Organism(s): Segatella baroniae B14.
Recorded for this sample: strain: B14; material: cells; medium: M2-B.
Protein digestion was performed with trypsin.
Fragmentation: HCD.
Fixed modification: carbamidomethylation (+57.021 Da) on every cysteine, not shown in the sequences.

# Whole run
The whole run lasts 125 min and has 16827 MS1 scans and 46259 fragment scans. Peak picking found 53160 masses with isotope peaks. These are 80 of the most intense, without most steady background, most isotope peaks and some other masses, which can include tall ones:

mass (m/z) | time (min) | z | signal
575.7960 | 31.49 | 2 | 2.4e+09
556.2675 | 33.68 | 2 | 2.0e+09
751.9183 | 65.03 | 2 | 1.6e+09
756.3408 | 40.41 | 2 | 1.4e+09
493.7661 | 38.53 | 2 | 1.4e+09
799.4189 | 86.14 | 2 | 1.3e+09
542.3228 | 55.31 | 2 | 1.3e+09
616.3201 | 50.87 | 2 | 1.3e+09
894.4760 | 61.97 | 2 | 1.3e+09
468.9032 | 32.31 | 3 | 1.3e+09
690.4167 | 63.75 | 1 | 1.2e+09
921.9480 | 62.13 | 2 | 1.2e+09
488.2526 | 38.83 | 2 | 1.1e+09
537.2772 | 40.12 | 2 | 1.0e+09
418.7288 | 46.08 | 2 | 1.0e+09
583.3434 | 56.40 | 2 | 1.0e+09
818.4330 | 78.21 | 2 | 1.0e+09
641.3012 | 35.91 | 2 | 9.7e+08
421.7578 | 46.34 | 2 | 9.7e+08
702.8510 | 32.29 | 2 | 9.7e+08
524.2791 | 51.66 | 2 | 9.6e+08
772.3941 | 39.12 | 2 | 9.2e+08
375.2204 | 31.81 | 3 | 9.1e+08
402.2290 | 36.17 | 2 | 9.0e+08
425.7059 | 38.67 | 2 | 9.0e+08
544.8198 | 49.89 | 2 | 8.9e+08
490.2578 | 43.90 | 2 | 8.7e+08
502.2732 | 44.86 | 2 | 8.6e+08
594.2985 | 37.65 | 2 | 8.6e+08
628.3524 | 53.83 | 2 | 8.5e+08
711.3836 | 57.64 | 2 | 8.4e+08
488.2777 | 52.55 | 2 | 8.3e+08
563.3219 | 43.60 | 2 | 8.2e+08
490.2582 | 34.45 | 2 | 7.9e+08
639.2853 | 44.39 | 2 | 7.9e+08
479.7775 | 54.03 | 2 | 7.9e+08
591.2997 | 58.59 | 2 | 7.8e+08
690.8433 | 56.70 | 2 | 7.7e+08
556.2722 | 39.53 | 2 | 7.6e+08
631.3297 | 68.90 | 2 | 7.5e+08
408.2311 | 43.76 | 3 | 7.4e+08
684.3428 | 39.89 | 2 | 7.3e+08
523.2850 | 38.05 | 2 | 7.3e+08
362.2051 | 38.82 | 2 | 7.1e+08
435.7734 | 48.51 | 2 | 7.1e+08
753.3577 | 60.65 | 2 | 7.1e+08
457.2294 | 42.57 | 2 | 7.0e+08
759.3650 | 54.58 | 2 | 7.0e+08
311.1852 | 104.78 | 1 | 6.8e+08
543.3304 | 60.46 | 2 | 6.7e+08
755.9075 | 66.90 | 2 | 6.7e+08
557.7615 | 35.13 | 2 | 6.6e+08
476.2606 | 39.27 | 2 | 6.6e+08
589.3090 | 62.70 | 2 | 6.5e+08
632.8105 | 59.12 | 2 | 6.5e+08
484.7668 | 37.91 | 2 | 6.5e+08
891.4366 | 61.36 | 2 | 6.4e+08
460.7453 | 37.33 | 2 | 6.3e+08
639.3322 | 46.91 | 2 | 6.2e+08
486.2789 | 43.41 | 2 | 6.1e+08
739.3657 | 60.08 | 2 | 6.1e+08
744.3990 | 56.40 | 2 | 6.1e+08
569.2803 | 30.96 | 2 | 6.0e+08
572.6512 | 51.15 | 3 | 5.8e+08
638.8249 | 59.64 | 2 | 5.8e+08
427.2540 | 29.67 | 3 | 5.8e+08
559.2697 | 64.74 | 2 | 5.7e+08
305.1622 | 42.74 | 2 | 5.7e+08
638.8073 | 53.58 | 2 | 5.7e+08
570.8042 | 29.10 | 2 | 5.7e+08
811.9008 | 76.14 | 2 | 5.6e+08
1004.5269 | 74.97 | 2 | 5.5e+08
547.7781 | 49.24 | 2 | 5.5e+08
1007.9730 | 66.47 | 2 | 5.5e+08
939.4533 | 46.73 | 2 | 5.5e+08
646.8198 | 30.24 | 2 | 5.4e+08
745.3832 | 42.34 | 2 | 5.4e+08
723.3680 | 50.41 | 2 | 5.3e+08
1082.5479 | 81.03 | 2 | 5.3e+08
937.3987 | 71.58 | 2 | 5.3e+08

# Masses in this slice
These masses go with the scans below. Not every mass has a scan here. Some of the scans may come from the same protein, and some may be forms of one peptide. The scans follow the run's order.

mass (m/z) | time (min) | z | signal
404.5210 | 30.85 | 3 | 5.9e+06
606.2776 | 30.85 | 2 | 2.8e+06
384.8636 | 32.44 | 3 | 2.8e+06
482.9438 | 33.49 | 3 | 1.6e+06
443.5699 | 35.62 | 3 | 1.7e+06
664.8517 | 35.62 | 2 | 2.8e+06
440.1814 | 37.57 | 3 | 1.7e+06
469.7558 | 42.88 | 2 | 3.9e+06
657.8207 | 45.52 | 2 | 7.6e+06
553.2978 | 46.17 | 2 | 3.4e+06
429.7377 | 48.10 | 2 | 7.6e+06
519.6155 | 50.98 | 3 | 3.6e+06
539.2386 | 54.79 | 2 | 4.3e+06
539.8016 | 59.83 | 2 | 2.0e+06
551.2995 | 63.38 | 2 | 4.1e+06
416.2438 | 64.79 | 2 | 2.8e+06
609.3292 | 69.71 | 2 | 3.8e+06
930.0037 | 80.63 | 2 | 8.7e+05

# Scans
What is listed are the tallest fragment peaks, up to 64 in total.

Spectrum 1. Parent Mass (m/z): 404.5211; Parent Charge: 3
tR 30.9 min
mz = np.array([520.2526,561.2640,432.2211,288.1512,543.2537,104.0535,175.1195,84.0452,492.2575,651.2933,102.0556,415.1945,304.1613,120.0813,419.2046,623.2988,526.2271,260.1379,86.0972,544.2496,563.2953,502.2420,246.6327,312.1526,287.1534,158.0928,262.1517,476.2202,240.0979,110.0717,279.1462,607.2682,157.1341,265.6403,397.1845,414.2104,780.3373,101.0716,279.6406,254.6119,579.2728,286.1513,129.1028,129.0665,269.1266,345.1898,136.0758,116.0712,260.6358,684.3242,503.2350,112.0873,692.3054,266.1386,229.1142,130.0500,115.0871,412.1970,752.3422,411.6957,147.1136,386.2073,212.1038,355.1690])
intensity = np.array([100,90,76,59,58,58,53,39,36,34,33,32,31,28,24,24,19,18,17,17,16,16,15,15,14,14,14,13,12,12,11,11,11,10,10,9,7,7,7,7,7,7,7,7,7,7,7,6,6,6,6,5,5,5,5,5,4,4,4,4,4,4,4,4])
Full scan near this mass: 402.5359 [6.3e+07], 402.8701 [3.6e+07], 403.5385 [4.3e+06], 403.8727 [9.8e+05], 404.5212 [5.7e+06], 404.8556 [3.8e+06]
Leading candidate: FRDTMEQER
Estimated confidence: near certain, 99%
Lower-ranked matches: none
What each peak is: b(4) 520.2526; y(4) 561.2640; y(3) 432.2211; y(4)-H2O 543.2537; Imm-M 104.0535; y(1) 175.1195; Imm-E-H2O 84.0452; a(4) 492.2575; b(5) 651.2933; Imm-E 102.0556; y(3)-NH3 415.1945; y(2) 304.1613; Imm-F 120.0813; b(3) 419.2046; a(5) 623.2988; b(4)-H2O 502.2420; b(2)-NH3 287.1534; y(1)-NH3 158.0928; y(6)^2 397.1845; y(3)-H2O 414.2104; b(6) 780.3373; Imm-Q 101.0716; y(2)-H2O 286.1513; Imm-R-NH3 112.0873; y(5) 692.3054; a(6) 752.3422

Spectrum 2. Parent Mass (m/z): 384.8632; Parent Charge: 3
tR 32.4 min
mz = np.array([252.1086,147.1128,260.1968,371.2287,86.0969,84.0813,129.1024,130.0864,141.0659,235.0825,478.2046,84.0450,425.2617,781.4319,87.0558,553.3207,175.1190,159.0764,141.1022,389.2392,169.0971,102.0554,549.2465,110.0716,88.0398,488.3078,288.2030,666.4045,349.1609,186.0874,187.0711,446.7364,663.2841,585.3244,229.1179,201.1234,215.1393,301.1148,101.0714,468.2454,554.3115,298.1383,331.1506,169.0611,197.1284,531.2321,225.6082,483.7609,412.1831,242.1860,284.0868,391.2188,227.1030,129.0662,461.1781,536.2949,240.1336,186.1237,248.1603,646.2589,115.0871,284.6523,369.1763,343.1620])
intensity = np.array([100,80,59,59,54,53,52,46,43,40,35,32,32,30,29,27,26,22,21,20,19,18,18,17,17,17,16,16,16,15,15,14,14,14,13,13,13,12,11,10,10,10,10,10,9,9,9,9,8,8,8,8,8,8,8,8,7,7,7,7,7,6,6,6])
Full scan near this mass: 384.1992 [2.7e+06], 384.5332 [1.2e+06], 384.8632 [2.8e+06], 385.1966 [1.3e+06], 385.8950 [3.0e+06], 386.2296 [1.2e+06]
Leading candidate: ADGQDLQHIR
Estimated confidence: near certain, 99%
Lower-ranked matches: none
What each peak is: Imm-L/I 86.0969; Imm-Q-NH3 84.0450; y(3) 425.2617; y(6) 781.4319; y(4) 553.3207; y(1) 175.1190; a(2) 159.0764; Imm-H 110.0716; Imm-D 88.0398; y(2) 288.2030; y(5) 666.4045; b(2) 187.0711; y(7)-NH3^2 446.7364; internal DGQ 301.1148; Imm-Q 101.0714; b(2)-H2O 169.0611; y(8)^2 483.7609; y(6)^2 391.2188; y(4)-NH3 536.2949
Apparently also in the isolation window: NHPEANVEIK [z=3] - y(1) 147.1128; b(2) 252.1086; y(2) 260.1968; b(3) 349.1609; y(3) 389.2392; b(4) 478.2046; y(4) 488.3078; b(6) 663.2841

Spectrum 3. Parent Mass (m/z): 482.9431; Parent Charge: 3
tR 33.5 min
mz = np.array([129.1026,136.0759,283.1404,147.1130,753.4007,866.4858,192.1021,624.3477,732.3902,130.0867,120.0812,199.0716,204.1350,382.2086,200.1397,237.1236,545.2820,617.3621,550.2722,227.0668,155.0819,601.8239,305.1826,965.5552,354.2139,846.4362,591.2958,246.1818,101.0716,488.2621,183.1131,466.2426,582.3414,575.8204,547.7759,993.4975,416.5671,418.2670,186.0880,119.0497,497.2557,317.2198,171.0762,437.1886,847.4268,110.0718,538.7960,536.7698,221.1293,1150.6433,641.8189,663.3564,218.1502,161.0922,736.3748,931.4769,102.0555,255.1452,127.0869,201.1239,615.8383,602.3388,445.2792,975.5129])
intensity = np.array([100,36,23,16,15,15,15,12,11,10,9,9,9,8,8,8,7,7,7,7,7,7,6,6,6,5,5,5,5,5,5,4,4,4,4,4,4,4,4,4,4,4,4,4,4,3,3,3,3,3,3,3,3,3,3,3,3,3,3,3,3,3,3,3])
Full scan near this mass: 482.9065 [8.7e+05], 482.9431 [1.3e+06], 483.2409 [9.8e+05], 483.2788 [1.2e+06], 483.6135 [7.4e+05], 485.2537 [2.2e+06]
Leading candidate: AKPGQVLGNHQIGK
Estimated confidence: near certain, 99%
Lower-ranked matches: none
What each peak is: y(1)-H2O 129.1026; internal PGQ 283.1404; y(1) 147.1130; y(7) 753.4007; y(8) 866.4858; y(12)^2 624.3477; y(1)-NH3 130.0867; y(2) 204.1350; internal PGQV 382.2086; b(2) 200.1397; y(9) 965.5552; b(4) 354.2139; Imm-Q 101.0716; b(2)-NH3 183.1131; y(5) 582.3414; y(11)^2 575.8204; y(12)^3 416.5671; y(3) 317.2198; internal GNHQ 437.1886; Imm-H 110.0718; y(10)-NH3^2 538.7960; y(11) 1150.6433; y(7)-NH3 736.3748; y(12)-NH3^2 615.8383; y(4) 445.2792

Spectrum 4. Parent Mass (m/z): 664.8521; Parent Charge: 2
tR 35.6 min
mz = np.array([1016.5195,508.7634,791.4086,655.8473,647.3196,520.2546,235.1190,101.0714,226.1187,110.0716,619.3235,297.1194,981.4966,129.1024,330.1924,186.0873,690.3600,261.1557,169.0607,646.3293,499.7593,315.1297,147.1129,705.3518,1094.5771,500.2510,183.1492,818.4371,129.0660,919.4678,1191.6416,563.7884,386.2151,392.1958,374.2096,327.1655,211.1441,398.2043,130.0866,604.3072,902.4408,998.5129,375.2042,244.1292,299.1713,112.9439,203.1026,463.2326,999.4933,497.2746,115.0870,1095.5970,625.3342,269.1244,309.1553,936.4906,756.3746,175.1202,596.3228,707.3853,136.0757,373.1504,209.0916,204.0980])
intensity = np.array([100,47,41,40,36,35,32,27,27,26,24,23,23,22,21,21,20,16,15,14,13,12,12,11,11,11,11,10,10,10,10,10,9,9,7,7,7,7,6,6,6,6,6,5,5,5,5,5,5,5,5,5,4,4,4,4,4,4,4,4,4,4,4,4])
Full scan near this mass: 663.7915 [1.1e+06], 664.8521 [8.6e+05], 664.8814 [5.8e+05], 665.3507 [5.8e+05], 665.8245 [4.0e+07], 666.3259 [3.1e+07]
Leading candidate: HPLYITTQNNK
Estimated confidence: near certain, 99%
Lower-ranked matches: none
What each peak is: precursor-H2O^2 655.8473; b(2) 235.1190; Imm-Q 101.0714; Imm-H 110.0716; y(8) 981.4966; y(1)-H2O 129.1024; b(3)-H2O 330.1924; y(2) 261.1557; y(1) 147.1129; y(6) 705.3518; y(9) 1094.5771; y(7) 818.4371; y(10) 1191.6416; internal PLY 374.2096; y(1)-NH3 130.0866; y(5) 604.3072; y(2)-NH3 244.1292; b(8)-H2O 936.4906; y(10)^2 596.3228; b(6)-H2O 707.3853; Imm-Y 136.0757
Apparently also in the isolation window: EGQPQTAVGAMNK [z=2] - b(3) 315.1297; y(3) 392.1958; y(4) 463.2326; y(5) 520.2546; y(6) 619.3235; y(7) 690.3600; y(8) 791.4086; y(9) 919.4678; y(10) 1016.5195

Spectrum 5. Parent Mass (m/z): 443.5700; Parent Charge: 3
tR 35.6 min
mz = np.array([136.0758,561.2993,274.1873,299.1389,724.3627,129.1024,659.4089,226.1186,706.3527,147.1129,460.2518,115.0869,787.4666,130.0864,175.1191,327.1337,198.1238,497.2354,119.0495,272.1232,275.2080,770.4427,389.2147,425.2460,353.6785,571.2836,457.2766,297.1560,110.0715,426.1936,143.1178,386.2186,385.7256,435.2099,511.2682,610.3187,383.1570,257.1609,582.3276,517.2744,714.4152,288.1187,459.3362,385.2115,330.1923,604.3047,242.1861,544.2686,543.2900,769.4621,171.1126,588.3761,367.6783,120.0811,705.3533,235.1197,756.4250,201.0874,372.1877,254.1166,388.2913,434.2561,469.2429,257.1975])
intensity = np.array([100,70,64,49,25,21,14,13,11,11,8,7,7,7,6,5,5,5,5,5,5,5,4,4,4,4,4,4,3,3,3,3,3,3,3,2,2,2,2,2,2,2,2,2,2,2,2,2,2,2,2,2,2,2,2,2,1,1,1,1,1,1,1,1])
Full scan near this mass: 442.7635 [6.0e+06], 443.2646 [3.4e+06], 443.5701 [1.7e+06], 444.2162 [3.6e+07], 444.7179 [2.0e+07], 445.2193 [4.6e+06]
Same neutral mass as scan 4, at another charge and at about the same time. Shared peaks include scan 4's b(2), y(1), y(5) and y(6).
Leading candidate: HPLYITTQNNK
Estimated confidence: very likely, 85%
Lower-ranked matches: HPLYITTNQNK, long shot, 5%
What each peak is, assuming the first: Imm-Y 136.0758; y(1)-H2O 129.1024; y(1) 147.1129; y(1)-NH3 130.0864; Imm-H 110.0715; b(4) 511.2682; b(3)-H2O 330.1923; y(5) 604.3047; y(6) 705.3533; b(2) 235.1197; b(8)-NH3^2 469.2429
Apparently also in the isolation window: YYTADVR [z=2] - y(1) 175.1191; y(2) 274.1873; b(2) 327.1337; y(3) 389.2147; y(4) 460.2518; y(5) 561.2993; y(6) 724.3627

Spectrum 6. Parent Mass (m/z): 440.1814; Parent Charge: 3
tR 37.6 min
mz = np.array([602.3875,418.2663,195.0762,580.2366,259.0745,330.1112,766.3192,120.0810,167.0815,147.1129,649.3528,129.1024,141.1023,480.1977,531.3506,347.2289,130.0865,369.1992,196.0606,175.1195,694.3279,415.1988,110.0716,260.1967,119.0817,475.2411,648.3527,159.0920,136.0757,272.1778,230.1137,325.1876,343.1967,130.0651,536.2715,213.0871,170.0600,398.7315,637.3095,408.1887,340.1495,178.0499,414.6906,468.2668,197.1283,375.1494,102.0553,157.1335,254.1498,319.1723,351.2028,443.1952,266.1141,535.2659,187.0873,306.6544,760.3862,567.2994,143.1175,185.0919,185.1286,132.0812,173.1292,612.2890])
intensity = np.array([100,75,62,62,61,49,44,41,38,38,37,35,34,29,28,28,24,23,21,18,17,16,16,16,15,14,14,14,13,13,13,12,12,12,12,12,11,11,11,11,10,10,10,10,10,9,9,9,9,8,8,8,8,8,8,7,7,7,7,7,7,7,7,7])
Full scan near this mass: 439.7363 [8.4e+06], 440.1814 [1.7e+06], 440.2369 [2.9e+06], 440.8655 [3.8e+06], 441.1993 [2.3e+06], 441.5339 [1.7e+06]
Leading candidate: NDEMTDHWNR via the M+1 peak
Estimated confidence: toss-up, 55%
Lower-ranked matches: none
What each peak is: y(1) 175.1195; Imm-H 110.0716; y(3) 475.2411; Imm-W 159.0920; y(6)^2 414.6906; Imm-E 102.0553; y(4)^2 306.6544

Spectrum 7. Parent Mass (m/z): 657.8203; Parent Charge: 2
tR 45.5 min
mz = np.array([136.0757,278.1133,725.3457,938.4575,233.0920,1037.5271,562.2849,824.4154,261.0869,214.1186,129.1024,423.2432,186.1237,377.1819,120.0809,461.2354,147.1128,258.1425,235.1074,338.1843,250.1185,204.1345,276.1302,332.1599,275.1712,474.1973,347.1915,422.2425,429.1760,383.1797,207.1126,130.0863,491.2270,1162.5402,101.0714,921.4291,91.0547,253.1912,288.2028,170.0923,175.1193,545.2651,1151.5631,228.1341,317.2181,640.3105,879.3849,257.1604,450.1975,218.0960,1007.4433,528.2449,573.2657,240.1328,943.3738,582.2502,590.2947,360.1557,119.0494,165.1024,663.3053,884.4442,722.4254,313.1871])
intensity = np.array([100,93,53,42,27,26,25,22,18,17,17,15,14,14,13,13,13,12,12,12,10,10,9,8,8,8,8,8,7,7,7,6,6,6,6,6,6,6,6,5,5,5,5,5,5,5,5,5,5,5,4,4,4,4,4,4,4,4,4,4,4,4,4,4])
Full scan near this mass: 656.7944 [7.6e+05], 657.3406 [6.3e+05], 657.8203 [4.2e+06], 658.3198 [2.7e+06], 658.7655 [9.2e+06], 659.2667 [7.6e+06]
Leading candidate: YNVNVYTNAEK
Estimated confidence: near certain, 99%
Lower-ranked matches: none
What each peak is: Imm-Y 136.0757; b(2) 278.1133; y(6) 725.3457; y(8) 938.4575; y(9) 1037.5271; y(5) 562.2849; y(7) 824.4154; b(2)-NH3 261.0869; internal NV 214.1186; y(1)-H2O 129.1024; internal NV-CO 186.1237; b(3) 377.1819; y(4) 461.2354; y(1) 147.1128; y(2)-H2O 258.1425; a(2) 250.1185; b(4)-NH3 474.1973; y(3) 347.1915; y(1)-NH3 130.0863; b(4) 491.2270; y(8)-NH3 921.4291; y(10) 1151.5631; internal YTNA 450.1975; b(5)-NH3 573.2657; b(5) 590.2947; b(3)-NH3 360.1557; internal VNV 313.1871

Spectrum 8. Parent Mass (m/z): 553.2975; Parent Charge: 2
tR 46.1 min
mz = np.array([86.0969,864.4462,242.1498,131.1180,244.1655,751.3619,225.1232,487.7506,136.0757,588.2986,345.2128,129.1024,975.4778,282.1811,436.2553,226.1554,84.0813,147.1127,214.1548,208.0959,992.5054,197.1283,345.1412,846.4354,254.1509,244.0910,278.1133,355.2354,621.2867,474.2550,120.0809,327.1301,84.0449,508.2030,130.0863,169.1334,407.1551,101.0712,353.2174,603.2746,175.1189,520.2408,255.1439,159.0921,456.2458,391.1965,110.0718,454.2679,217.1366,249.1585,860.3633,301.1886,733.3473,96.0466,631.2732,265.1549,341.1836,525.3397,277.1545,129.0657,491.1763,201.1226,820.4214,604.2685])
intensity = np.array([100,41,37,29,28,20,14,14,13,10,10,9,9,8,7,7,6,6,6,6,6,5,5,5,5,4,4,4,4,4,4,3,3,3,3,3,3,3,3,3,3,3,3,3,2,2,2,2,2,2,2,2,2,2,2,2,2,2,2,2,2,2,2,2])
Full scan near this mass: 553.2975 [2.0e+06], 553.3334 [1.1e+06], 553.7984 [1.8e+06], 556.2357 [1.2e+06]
Leading candidate: IQLYNETPK
Estimated confidence: near certain, 99%
Lower-ranked matches: none
What each peak is: Imm-L/I 86.0969; y(7) 864.4462; b(2) 242.1498; y(2) 244.1655; y(6) 751.3619; b(2)-NH3 225.1232; y(8)-H2O^2 487.7506; Imm-Y 136.0757; y(5) 588.2986; y(3) 345.2128; y(1)-H2O 129.1024; y(8)-NH3 975.4778; y(2)-H2O 226.1554; Imm-K-NH3 84.0813; y(1) 147.1127; a(2) 214.1548; y(8) 992.5054; internal NET 345.1412; y(7)-H2O 846.4354; internal NE 244.0910; internal YN 278.1133; b(3) 355.2354; y(4) 474.2550; internal NET-H2O 327.1301; Imm-E-H2O 84.0449; internal YNET 508.2030; y(1)-NH3 130.0863; internal YNE 407.1551; Imm-Q 101.0712; internal LYNE 520.2408; y(4)-H2O 456.2458; internal LYN 391.1965; internal LY-CO 249.1585; y(6)-H2O 733.3473; internal LY 277.1545

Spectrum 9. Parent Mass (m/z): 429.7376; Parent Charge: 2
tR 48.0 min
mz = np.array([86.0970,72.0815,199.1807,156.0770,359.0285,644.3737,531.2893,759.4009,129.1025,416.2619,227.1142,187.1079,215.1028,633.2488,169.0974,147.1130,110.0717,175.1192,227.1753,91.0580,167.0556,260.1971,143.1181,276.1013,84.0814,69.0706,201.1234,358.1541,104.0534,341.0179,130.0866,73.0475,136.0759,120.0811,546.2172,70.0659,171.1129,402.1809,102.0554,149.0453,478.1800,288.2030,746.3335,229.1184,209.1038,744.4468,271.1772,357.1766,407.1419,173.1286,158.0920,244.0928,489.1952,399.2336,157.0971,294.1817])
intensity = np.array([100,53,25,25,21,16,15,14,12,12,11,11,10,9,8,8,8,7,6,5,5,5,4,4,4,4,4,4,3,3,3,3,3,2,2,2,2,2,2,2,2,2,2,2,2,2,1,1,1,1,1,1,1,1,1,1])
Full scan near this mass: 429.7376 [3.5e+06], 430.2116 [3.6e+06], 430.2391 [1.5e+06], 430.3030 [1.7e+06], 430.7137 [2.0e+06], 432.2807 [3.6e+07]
Leading candidate: VDIDQLR
Estimated confidence: near certain, 99%
Lower-ranked matches: none
What each peak is: Imm-L/I 86.0970; Imm-V 72.0815; y(5) 644.3737; y(4) 531.2893; y(6) 759.4009; y(3) 416.2619; a(2) 187.1079; b(2) 215.1028; y(1) 175.1192; internal DI-CO 201.1234; y(2) 288.2030; internal DI 229.1184; y(2)-NH3 271.1772; internal IDQ 357.1766; y(1)-NH3 158.0920; internal DQ 244.0928; y(3)-NH3 399.2336

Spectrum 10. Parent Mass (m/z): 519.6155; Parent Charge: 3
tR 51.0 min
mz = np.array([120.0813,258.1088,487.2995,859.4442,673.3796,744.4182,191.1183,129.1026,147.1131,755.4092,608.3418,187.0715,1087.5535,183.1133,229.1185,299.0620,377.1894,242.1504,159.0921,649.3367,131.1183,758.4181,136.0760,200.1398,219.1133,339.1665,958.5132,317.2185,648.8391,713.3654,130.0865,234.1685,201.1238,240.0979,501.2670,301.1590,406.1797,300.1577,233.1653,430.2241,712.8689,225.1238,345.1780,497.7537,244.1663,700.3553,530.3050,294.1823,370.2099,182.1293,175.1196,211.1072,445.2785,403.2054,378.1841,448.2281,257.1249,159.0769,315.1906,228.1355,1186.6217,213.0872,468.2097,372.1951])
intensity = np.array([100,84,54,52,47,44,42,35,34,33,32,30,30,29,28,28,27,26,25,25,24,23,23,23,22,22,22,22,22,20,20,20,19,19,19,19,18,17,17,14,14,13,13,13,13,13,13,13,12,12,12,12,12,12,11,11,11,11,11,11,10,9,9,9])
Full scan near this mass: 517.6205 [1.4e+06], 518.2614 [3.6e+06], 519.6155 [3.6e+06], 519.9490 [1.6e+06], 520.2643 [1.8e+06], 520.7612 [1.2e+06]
Leading candidate: IQQVEVDAWSRPK via the M+1 peak
Estimated confidence: near certain, 99%
Lower-ranked matches: none
What each peak is: y(4) 487.2995; y(7) 859.4442; y(5) 673.3796; y(6) 744.4182; y(1)-H2O 129.1026; y(1) 147.1131; y(9) 1087.5535; b(2) 242.1504; Imm-W 159.0921; y(11)-NH3^2 649.3367; y(8) 958.5132; y(11)-H2O^2 648.8391; y(12)-NH3^2 713.3654; y(1)-NH3 130.0865; y(7)^2 430.2241; y(12)-H2O^2 712.8689; b(2)-NH3 225.1238; y(2) 244.1663; b(3) 370.2099; y(10) 1186.6217

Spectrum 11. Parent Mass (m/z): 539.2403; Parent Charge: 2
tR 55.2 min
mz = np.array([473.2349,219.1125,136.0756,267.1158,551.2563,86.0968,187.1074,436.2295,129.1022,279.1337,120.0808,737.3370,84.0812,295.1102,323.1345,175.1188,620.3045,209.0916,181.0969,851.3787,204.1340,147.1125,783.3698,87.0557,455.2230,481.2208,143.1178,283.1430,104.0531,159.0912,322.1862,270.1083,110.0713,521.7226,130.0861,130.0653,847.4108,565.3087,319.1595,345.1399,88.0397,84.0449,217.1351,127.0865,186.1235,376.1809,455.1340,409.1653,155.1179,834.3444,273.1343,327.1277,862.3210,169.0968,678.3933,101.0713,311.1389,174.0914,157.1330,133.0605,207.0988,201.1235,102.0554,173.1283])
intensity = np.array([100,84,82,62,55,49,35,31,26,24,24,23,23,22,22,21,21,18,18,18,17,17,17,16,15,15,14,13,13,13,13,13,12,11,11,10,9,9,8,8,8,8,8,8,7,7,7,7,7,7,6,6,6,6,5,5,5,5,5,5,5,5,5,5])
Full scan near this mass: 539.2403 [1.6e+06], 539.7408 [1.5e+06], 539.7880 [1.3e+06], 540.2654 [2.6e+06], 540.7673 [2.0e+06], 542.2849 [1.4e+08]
Leading candidate: YMYFPGDGK
Estimated confidence: near certain, 99%
Lower-ranked matches: none
What each peak is: y(5) 473.2349; Imm-Y 136.0756; a(2) 267.1158; y(2)-NH3 187.1074; y(1)-H2O 129.1022; Imm-F 120.0808; Imm-K-NH3 84.0812; b(2) 295.1102; y(6) 620.3045; y(2) 204.1340; y(1) 147.1125; y(7) 783.3698; y(5)-H2O 455.2230; Imm-M 104.0531; internal PGD 270.1083; y(1)-NH3 130.0861; y(3) 319.1595; Imm-D 88.0397; y(2)-H2O 186.1235; y(4) 376.1809; internal PGDG 327.1277

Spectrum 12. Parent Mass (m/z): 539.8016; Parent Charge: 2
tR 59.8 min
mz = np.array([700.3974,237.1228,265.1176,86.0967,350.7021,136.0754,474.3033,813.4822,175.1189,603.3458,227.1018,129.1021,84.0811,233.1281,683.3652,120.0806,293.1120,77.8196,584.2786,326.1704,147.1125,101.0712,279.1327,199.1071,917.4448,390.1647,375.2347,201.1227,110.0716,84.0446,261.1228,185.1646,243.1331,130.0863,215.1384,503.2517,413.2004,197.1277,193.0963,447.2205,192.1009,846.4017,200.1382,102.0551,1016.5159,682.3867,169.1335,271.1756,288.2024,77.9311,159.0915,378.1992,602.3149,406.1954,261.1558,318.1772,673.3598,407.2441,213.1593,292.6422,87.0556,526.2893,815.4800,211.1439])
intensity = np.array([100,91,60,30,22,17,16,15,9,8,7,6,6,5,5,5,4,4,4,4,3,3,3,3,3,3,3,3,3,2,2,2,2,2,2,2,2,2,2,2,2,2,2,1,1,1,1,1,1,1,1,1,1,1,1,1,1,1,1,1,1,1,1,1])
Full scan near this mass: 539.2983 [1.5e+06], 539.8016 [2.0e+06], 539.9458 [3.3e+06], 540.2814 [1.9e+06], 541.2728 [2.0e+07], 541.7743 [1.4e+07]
Leading candidate: TYIPEVSLR via the M+1 peak
Estimated confidence: near certain, 99%
Lower-ranked matches: none
What each peak is: y(6) 700.3974; a(2) 237.1228; b(2) 265.1176; Imm-L/I 86.0967; y(6)^2 350.7021; Imm-Y 136.0754; y(4) 474.3033; y(7) 813.4822; y(1) 175.1189; y(5) 603.3458; internal PE 227.1018; y(6)-NH3 683.3652; internal PEV 326.1704; internal PE-CO 199.1071; y(3) 375.2347; internal SL 201.1227; Imm-E-H2O 84.0446; internal YIPE 503.2517; internal PEVS 413.2004; Imm-E 102.0551; y(6)-H2O 682.3867; y(2)-NH3 271.1756; y(2) 288.2024; b(3) 378.1992; y(7)^2 407.2441; internal PEVSL 526.2893; internal IP 211.1439

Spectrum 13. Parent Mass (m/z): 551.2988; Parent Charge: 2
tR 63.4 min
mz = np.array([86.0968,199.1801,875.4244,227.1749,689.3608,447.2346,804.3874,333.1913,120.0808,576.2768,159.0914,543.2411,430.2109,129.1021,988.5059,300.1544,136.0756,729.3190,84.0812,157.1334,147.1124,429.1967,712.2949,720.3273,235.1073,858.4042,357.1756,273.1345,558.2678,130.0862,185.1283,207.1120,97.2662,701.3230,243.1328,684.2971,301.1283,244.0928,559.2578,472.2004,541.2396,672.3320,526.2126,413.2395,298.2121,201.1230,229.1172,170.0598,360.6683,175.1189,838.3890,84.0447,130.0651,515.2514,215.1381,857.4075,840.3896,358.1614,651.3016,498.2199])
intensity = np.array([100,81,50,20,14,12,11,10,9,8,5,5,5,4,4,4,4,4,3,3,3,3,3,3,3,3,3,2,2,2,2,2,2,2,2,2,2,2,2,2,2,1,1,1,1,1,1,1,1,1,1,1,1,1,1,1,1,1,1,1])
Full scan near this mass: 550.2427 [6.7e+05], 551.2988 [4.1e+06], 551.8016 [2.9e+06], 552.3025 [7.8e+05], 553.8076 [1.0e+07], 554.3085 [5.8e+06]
Leading candidate: LIADIENWK
Estimated confidence: near certain, 99%
Lower-ranked matches: none
What each peak is: Imm-L/I 86.0968; a(2) 199.1801; y(7) 875.4244; b(2) 227.1749; y(5) 689.3608; y(3) 447.2346; y(6) 804.3874; y(2) 333.1913; y(4) 576.2768; Imm-W 159.0914; y(3)-NH3 430.2109; y(1)-H2O 129.1021; y(8) 988.5059; internal IAD 300.1544; Imm-K-NH3 84.0812; internal IA-CO 157.1334; y(1) 147.1124; internal ADIE 429.1967; y(7)-NH3 858.4042; internal IEN 357.1756; internal NW-CO 273.1345; y(4)-H2O 558.2678; y(1)-NH3 130.0862; internal IA 185.1283; internal IE 243.1328; internal NW 301.1283; internal EN 244.0928; internal DIEN 472.2004; y(5)-NH3 672.3320; b(4) 413.2395; b(3) 298.2121; internal DI-CO 201.1230; internal DI 229.1172; Imm-E-H2O 84.0447; internal IE-CO 215.1381; y(7)-H2O 857.4075; internal DIE 358.1614

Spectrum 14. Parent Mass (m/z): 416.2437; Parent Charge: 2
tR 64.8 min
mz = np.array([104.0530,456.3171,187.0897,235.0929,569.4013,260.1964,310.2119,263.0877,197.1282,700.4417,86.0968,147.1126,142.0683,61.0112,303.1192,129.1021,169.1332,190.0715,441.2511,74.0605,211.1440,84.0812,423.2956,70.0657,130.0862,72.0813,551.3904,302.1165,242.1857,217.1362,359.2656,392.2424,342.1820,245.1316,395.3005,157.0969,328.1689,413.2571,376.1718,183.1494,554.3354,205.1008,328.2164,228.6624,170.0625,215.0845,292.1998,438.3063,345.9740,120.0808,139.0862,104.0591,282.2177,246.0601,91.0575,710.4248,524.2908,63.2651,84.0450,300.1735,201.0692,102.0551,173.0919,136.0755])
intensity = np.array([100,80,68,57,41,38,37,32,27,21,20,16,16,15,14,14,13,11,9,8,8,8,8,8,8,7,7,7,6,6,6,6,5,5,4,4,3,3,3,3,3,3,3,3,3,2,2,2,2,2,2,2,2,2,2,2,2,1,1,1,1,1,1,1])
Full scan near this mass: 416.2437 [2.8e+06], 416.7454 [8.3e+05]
Leading candidate: MMLPVLK
Estimated confidence: near certain, 99%
Lower-ranked matches: none
What each peak is: Imm-M 104.0530; y(4) 456.3171; a(2) 235.0929; y(5) 569.4013; y(2) 260.1964; internal LPV 310.2119; b(2) 263.0877; internal PV 197.1282; y(6) 700.4417; Imm-L/I 86.0968; y(1) 147.1126; y(1)-H2O 129.1021; internal PV-CO 169.1332; internal MLPV 441.2511; internal LP 211.1440; Imm-K-NH3 84.0812; internal LPVL 423.2956; Imm-P 70.0657; y(1)-NH3 130.0862; Imm-V 72.0813; y(2)-H2O 242.1857; internal ML-CO 217.1362; y(3) 359.2656; internal MLP 342.1820; internal ML 245.1316; b(3) 376.1718; internal LP-CO 183.1494; y(4)^2 228.6624; y(4)-H2O 438.3063

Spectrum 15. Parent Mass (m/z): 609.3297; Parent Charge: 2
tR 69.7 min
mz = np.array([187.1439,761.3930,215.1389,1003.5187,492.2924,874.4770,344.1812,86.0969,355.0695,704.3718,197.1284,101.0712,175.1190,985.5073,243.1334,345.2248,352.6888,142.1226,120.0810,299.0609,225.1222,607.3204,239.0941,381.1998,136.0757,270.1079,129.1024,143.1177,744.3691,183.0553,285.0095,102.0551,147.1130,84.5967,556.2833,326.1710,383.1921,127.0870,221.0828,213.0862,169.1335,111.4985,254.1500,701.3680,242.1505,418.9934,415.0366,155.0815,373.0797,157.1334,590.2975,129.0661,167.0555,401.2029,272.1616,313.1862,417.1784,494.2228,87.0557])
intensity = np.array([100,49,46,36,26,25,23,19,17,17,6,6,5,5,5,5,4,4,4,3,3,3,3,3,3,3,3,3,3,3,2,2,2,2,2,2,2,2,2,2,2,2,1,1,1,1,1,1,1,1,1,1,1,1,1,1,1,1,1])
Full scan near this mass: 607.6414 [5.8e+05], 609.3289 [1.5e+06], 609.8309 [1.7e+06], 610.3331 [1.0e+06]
Leading candidate: TIEIGPDFGLR
Estimated confidence: near certain, 99%
Lower-ranked matches: none
What each peak is: a(2) 187.1439; y(7) 761.3930; b(2) 215.1389; y(9) 1003.5187; y(4) 492.2924; y(8) 874.4770; b(3) 344.1812; Imm-L/I 86.0969; y(6) 704.3718; b(2)-H2O 197.1284; y(1) 175.1190; y(9)-H2O 985.5073; internal IE 243.1334; y(3) 345.2248; y(6)^2 352.6888; Imm-F 120.0810; internal IE-H2O 225.1222; y(5) 607.3204; y(7)^2 381.1998; internal GPD 270.1079; y(7)-NH3 744.3691; Imm-E 102.0551; b(3)-H2O 326.1710; internal IGPD 383.1921; internal GP-CO 127.0870; internal PD 213.0862; internal GP 155.0815; y(5)-NH3 590.2975; internal GPDF 417.1784

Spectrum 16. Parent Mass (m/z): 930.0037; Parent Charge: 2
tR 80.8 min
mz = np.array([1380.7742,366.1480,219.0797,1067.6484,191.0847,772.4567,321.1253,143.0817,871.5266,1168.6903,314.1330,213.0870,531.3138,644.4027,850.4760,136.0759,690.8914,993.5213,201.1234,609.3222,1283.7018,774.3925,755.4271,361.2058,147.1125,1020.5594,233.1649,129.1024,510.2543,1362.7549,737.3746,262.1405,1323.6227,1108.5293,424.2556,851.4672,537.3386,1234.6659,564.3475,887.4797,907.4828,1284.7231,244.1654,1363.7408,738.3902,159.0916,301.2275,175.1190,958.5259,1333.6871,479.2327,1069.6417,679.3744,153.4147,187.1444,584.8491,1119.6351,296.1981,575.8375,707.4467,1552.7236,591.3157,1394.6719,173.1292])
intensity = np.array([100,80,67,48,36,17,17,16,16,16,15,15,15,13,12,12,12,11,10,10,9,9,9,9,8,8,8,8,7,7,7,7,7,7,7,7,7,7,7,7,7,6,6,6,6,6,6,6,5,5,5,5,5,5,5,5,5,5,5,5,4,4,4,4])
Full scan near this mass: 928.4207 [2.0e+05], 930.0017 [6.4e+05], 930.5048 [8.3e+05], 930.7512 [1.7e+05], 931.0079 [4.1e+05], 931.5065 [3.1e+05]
Leading candidate: SMFLPDTPVVQIGIVDK
Estimated confidence: near certain, 99%
Lower-ranked matches: none
What each peak is: y(13) 1380.7742; b(3) 366.1480; b(2) 219.0797; y(10) 1067.6484; a(2) 191.0847; y(7) 772.4567; y(8) 871.5266; y(11) 1168.6903; internal PDT 314.1330; internal PD 213.0870; y(5) 531.3138; y(6) 644.4027; y(13)^2 690.8914; internal PDTPVV 609.3222; y(7)-NH3 755.4271; y(3) 361.2058; y(1) 147.1125; y(1)-H2O 129.1024; internal PDTPV 510.2543; y(13)-H2O 1362.7549; y(2) 262.1405; internal PVVQ 424.2556; internal PVVQI 537.3386; y(13)-NH3 1363.7408; b(4) 479.2327; y(11)^2 584.8491; internal PVV 296.1981; y(11)-H2O^2 575.8375

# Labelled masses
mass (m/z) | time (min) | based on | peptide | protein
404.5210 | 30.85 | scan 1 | FRDTMEQER | glyS
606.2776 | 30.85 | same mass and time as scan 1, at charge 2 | FRDTMEQER | glyS
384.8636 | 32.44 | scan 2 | ADGQDLQHIR | Carbohydrate binding family 6 (D8DWQ3)
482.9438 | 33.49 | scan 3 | AKPGQVLGNHQIGK | ppiA
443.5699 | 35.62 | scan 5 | HPLYITTQNNK | Carbohydrate binding family 6 (D8DWQ3)
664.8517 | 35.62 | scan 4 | HPLYITTQNNK | Carbohydrate binding family 6 (D8DWQ3)
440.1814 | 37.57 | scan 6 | NDEMTDHWNR via the M+1 peak (uncertain) | Carbohydrate binding family 6 (D8DWQ3), if the peptide is right
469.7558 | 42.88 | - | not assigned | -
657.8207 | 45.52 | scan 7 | YNVNVYTNAEK | Carbohydrate binding family 6 (D8DWQ3)
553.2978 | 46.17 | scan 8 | IQLYNETPK | ppiA
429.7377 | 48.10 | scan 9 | VDIDQLR | glyS
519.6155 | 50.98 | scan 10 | IQQVEVDAWSRPK via the M+1 peak | ppiA
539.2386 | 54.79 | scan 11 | YMYFPGDGK | Carbohydrate binding family 6 (D8DWQ3)
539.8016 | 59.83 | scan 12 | TYIPEVSLR via the M+1 peak | Carbohydrate binding family 6 (D8DWQ3)
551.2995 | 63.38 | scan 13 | LIADIENWK | Carbohydrate binding family 6 (D8DWQ3)
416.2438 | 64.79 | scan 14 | MMLPVLK | Carbohydrate binding family 6 (D8DWQ3)
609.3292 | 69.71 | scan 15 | TIEIGPDFGLR | Carbohydrate binding family 6 (D8DWQ3)
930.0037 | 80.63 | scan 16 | SMFLPDTPVVQIGIVDK | Carbohydrate binding family 6 (D8DWQ3)

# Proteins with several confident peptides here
- Scans 1 and 9: 2 peptides of Glycine--tRNA ligase (glyS, D8DZA3, Segatella baroniae). These scans cover residues 481-496 of its 519 residues.
- Scans 2, 4, 5, 7, 11, 12, 13, 14, 15 and 16: 9 peptides of Carbohydrate binding family 6 (PBR_1309, D8DWQ3, Segatella baroniae). These scans cover residues 93-101, 189-199, 294-304, 437-443, 484-492, 564-580, 609-619 and 683-701 of its 787 residues. Scan 6 may belong here too.
- Scans 3, 8 and 10: 3 peptides of peptidylprolyl isomerase (ppiA, D8DZ00, Segatella baroniae). These scans cover residues 38-46, 84-97 and 202-214 of its 226 residues.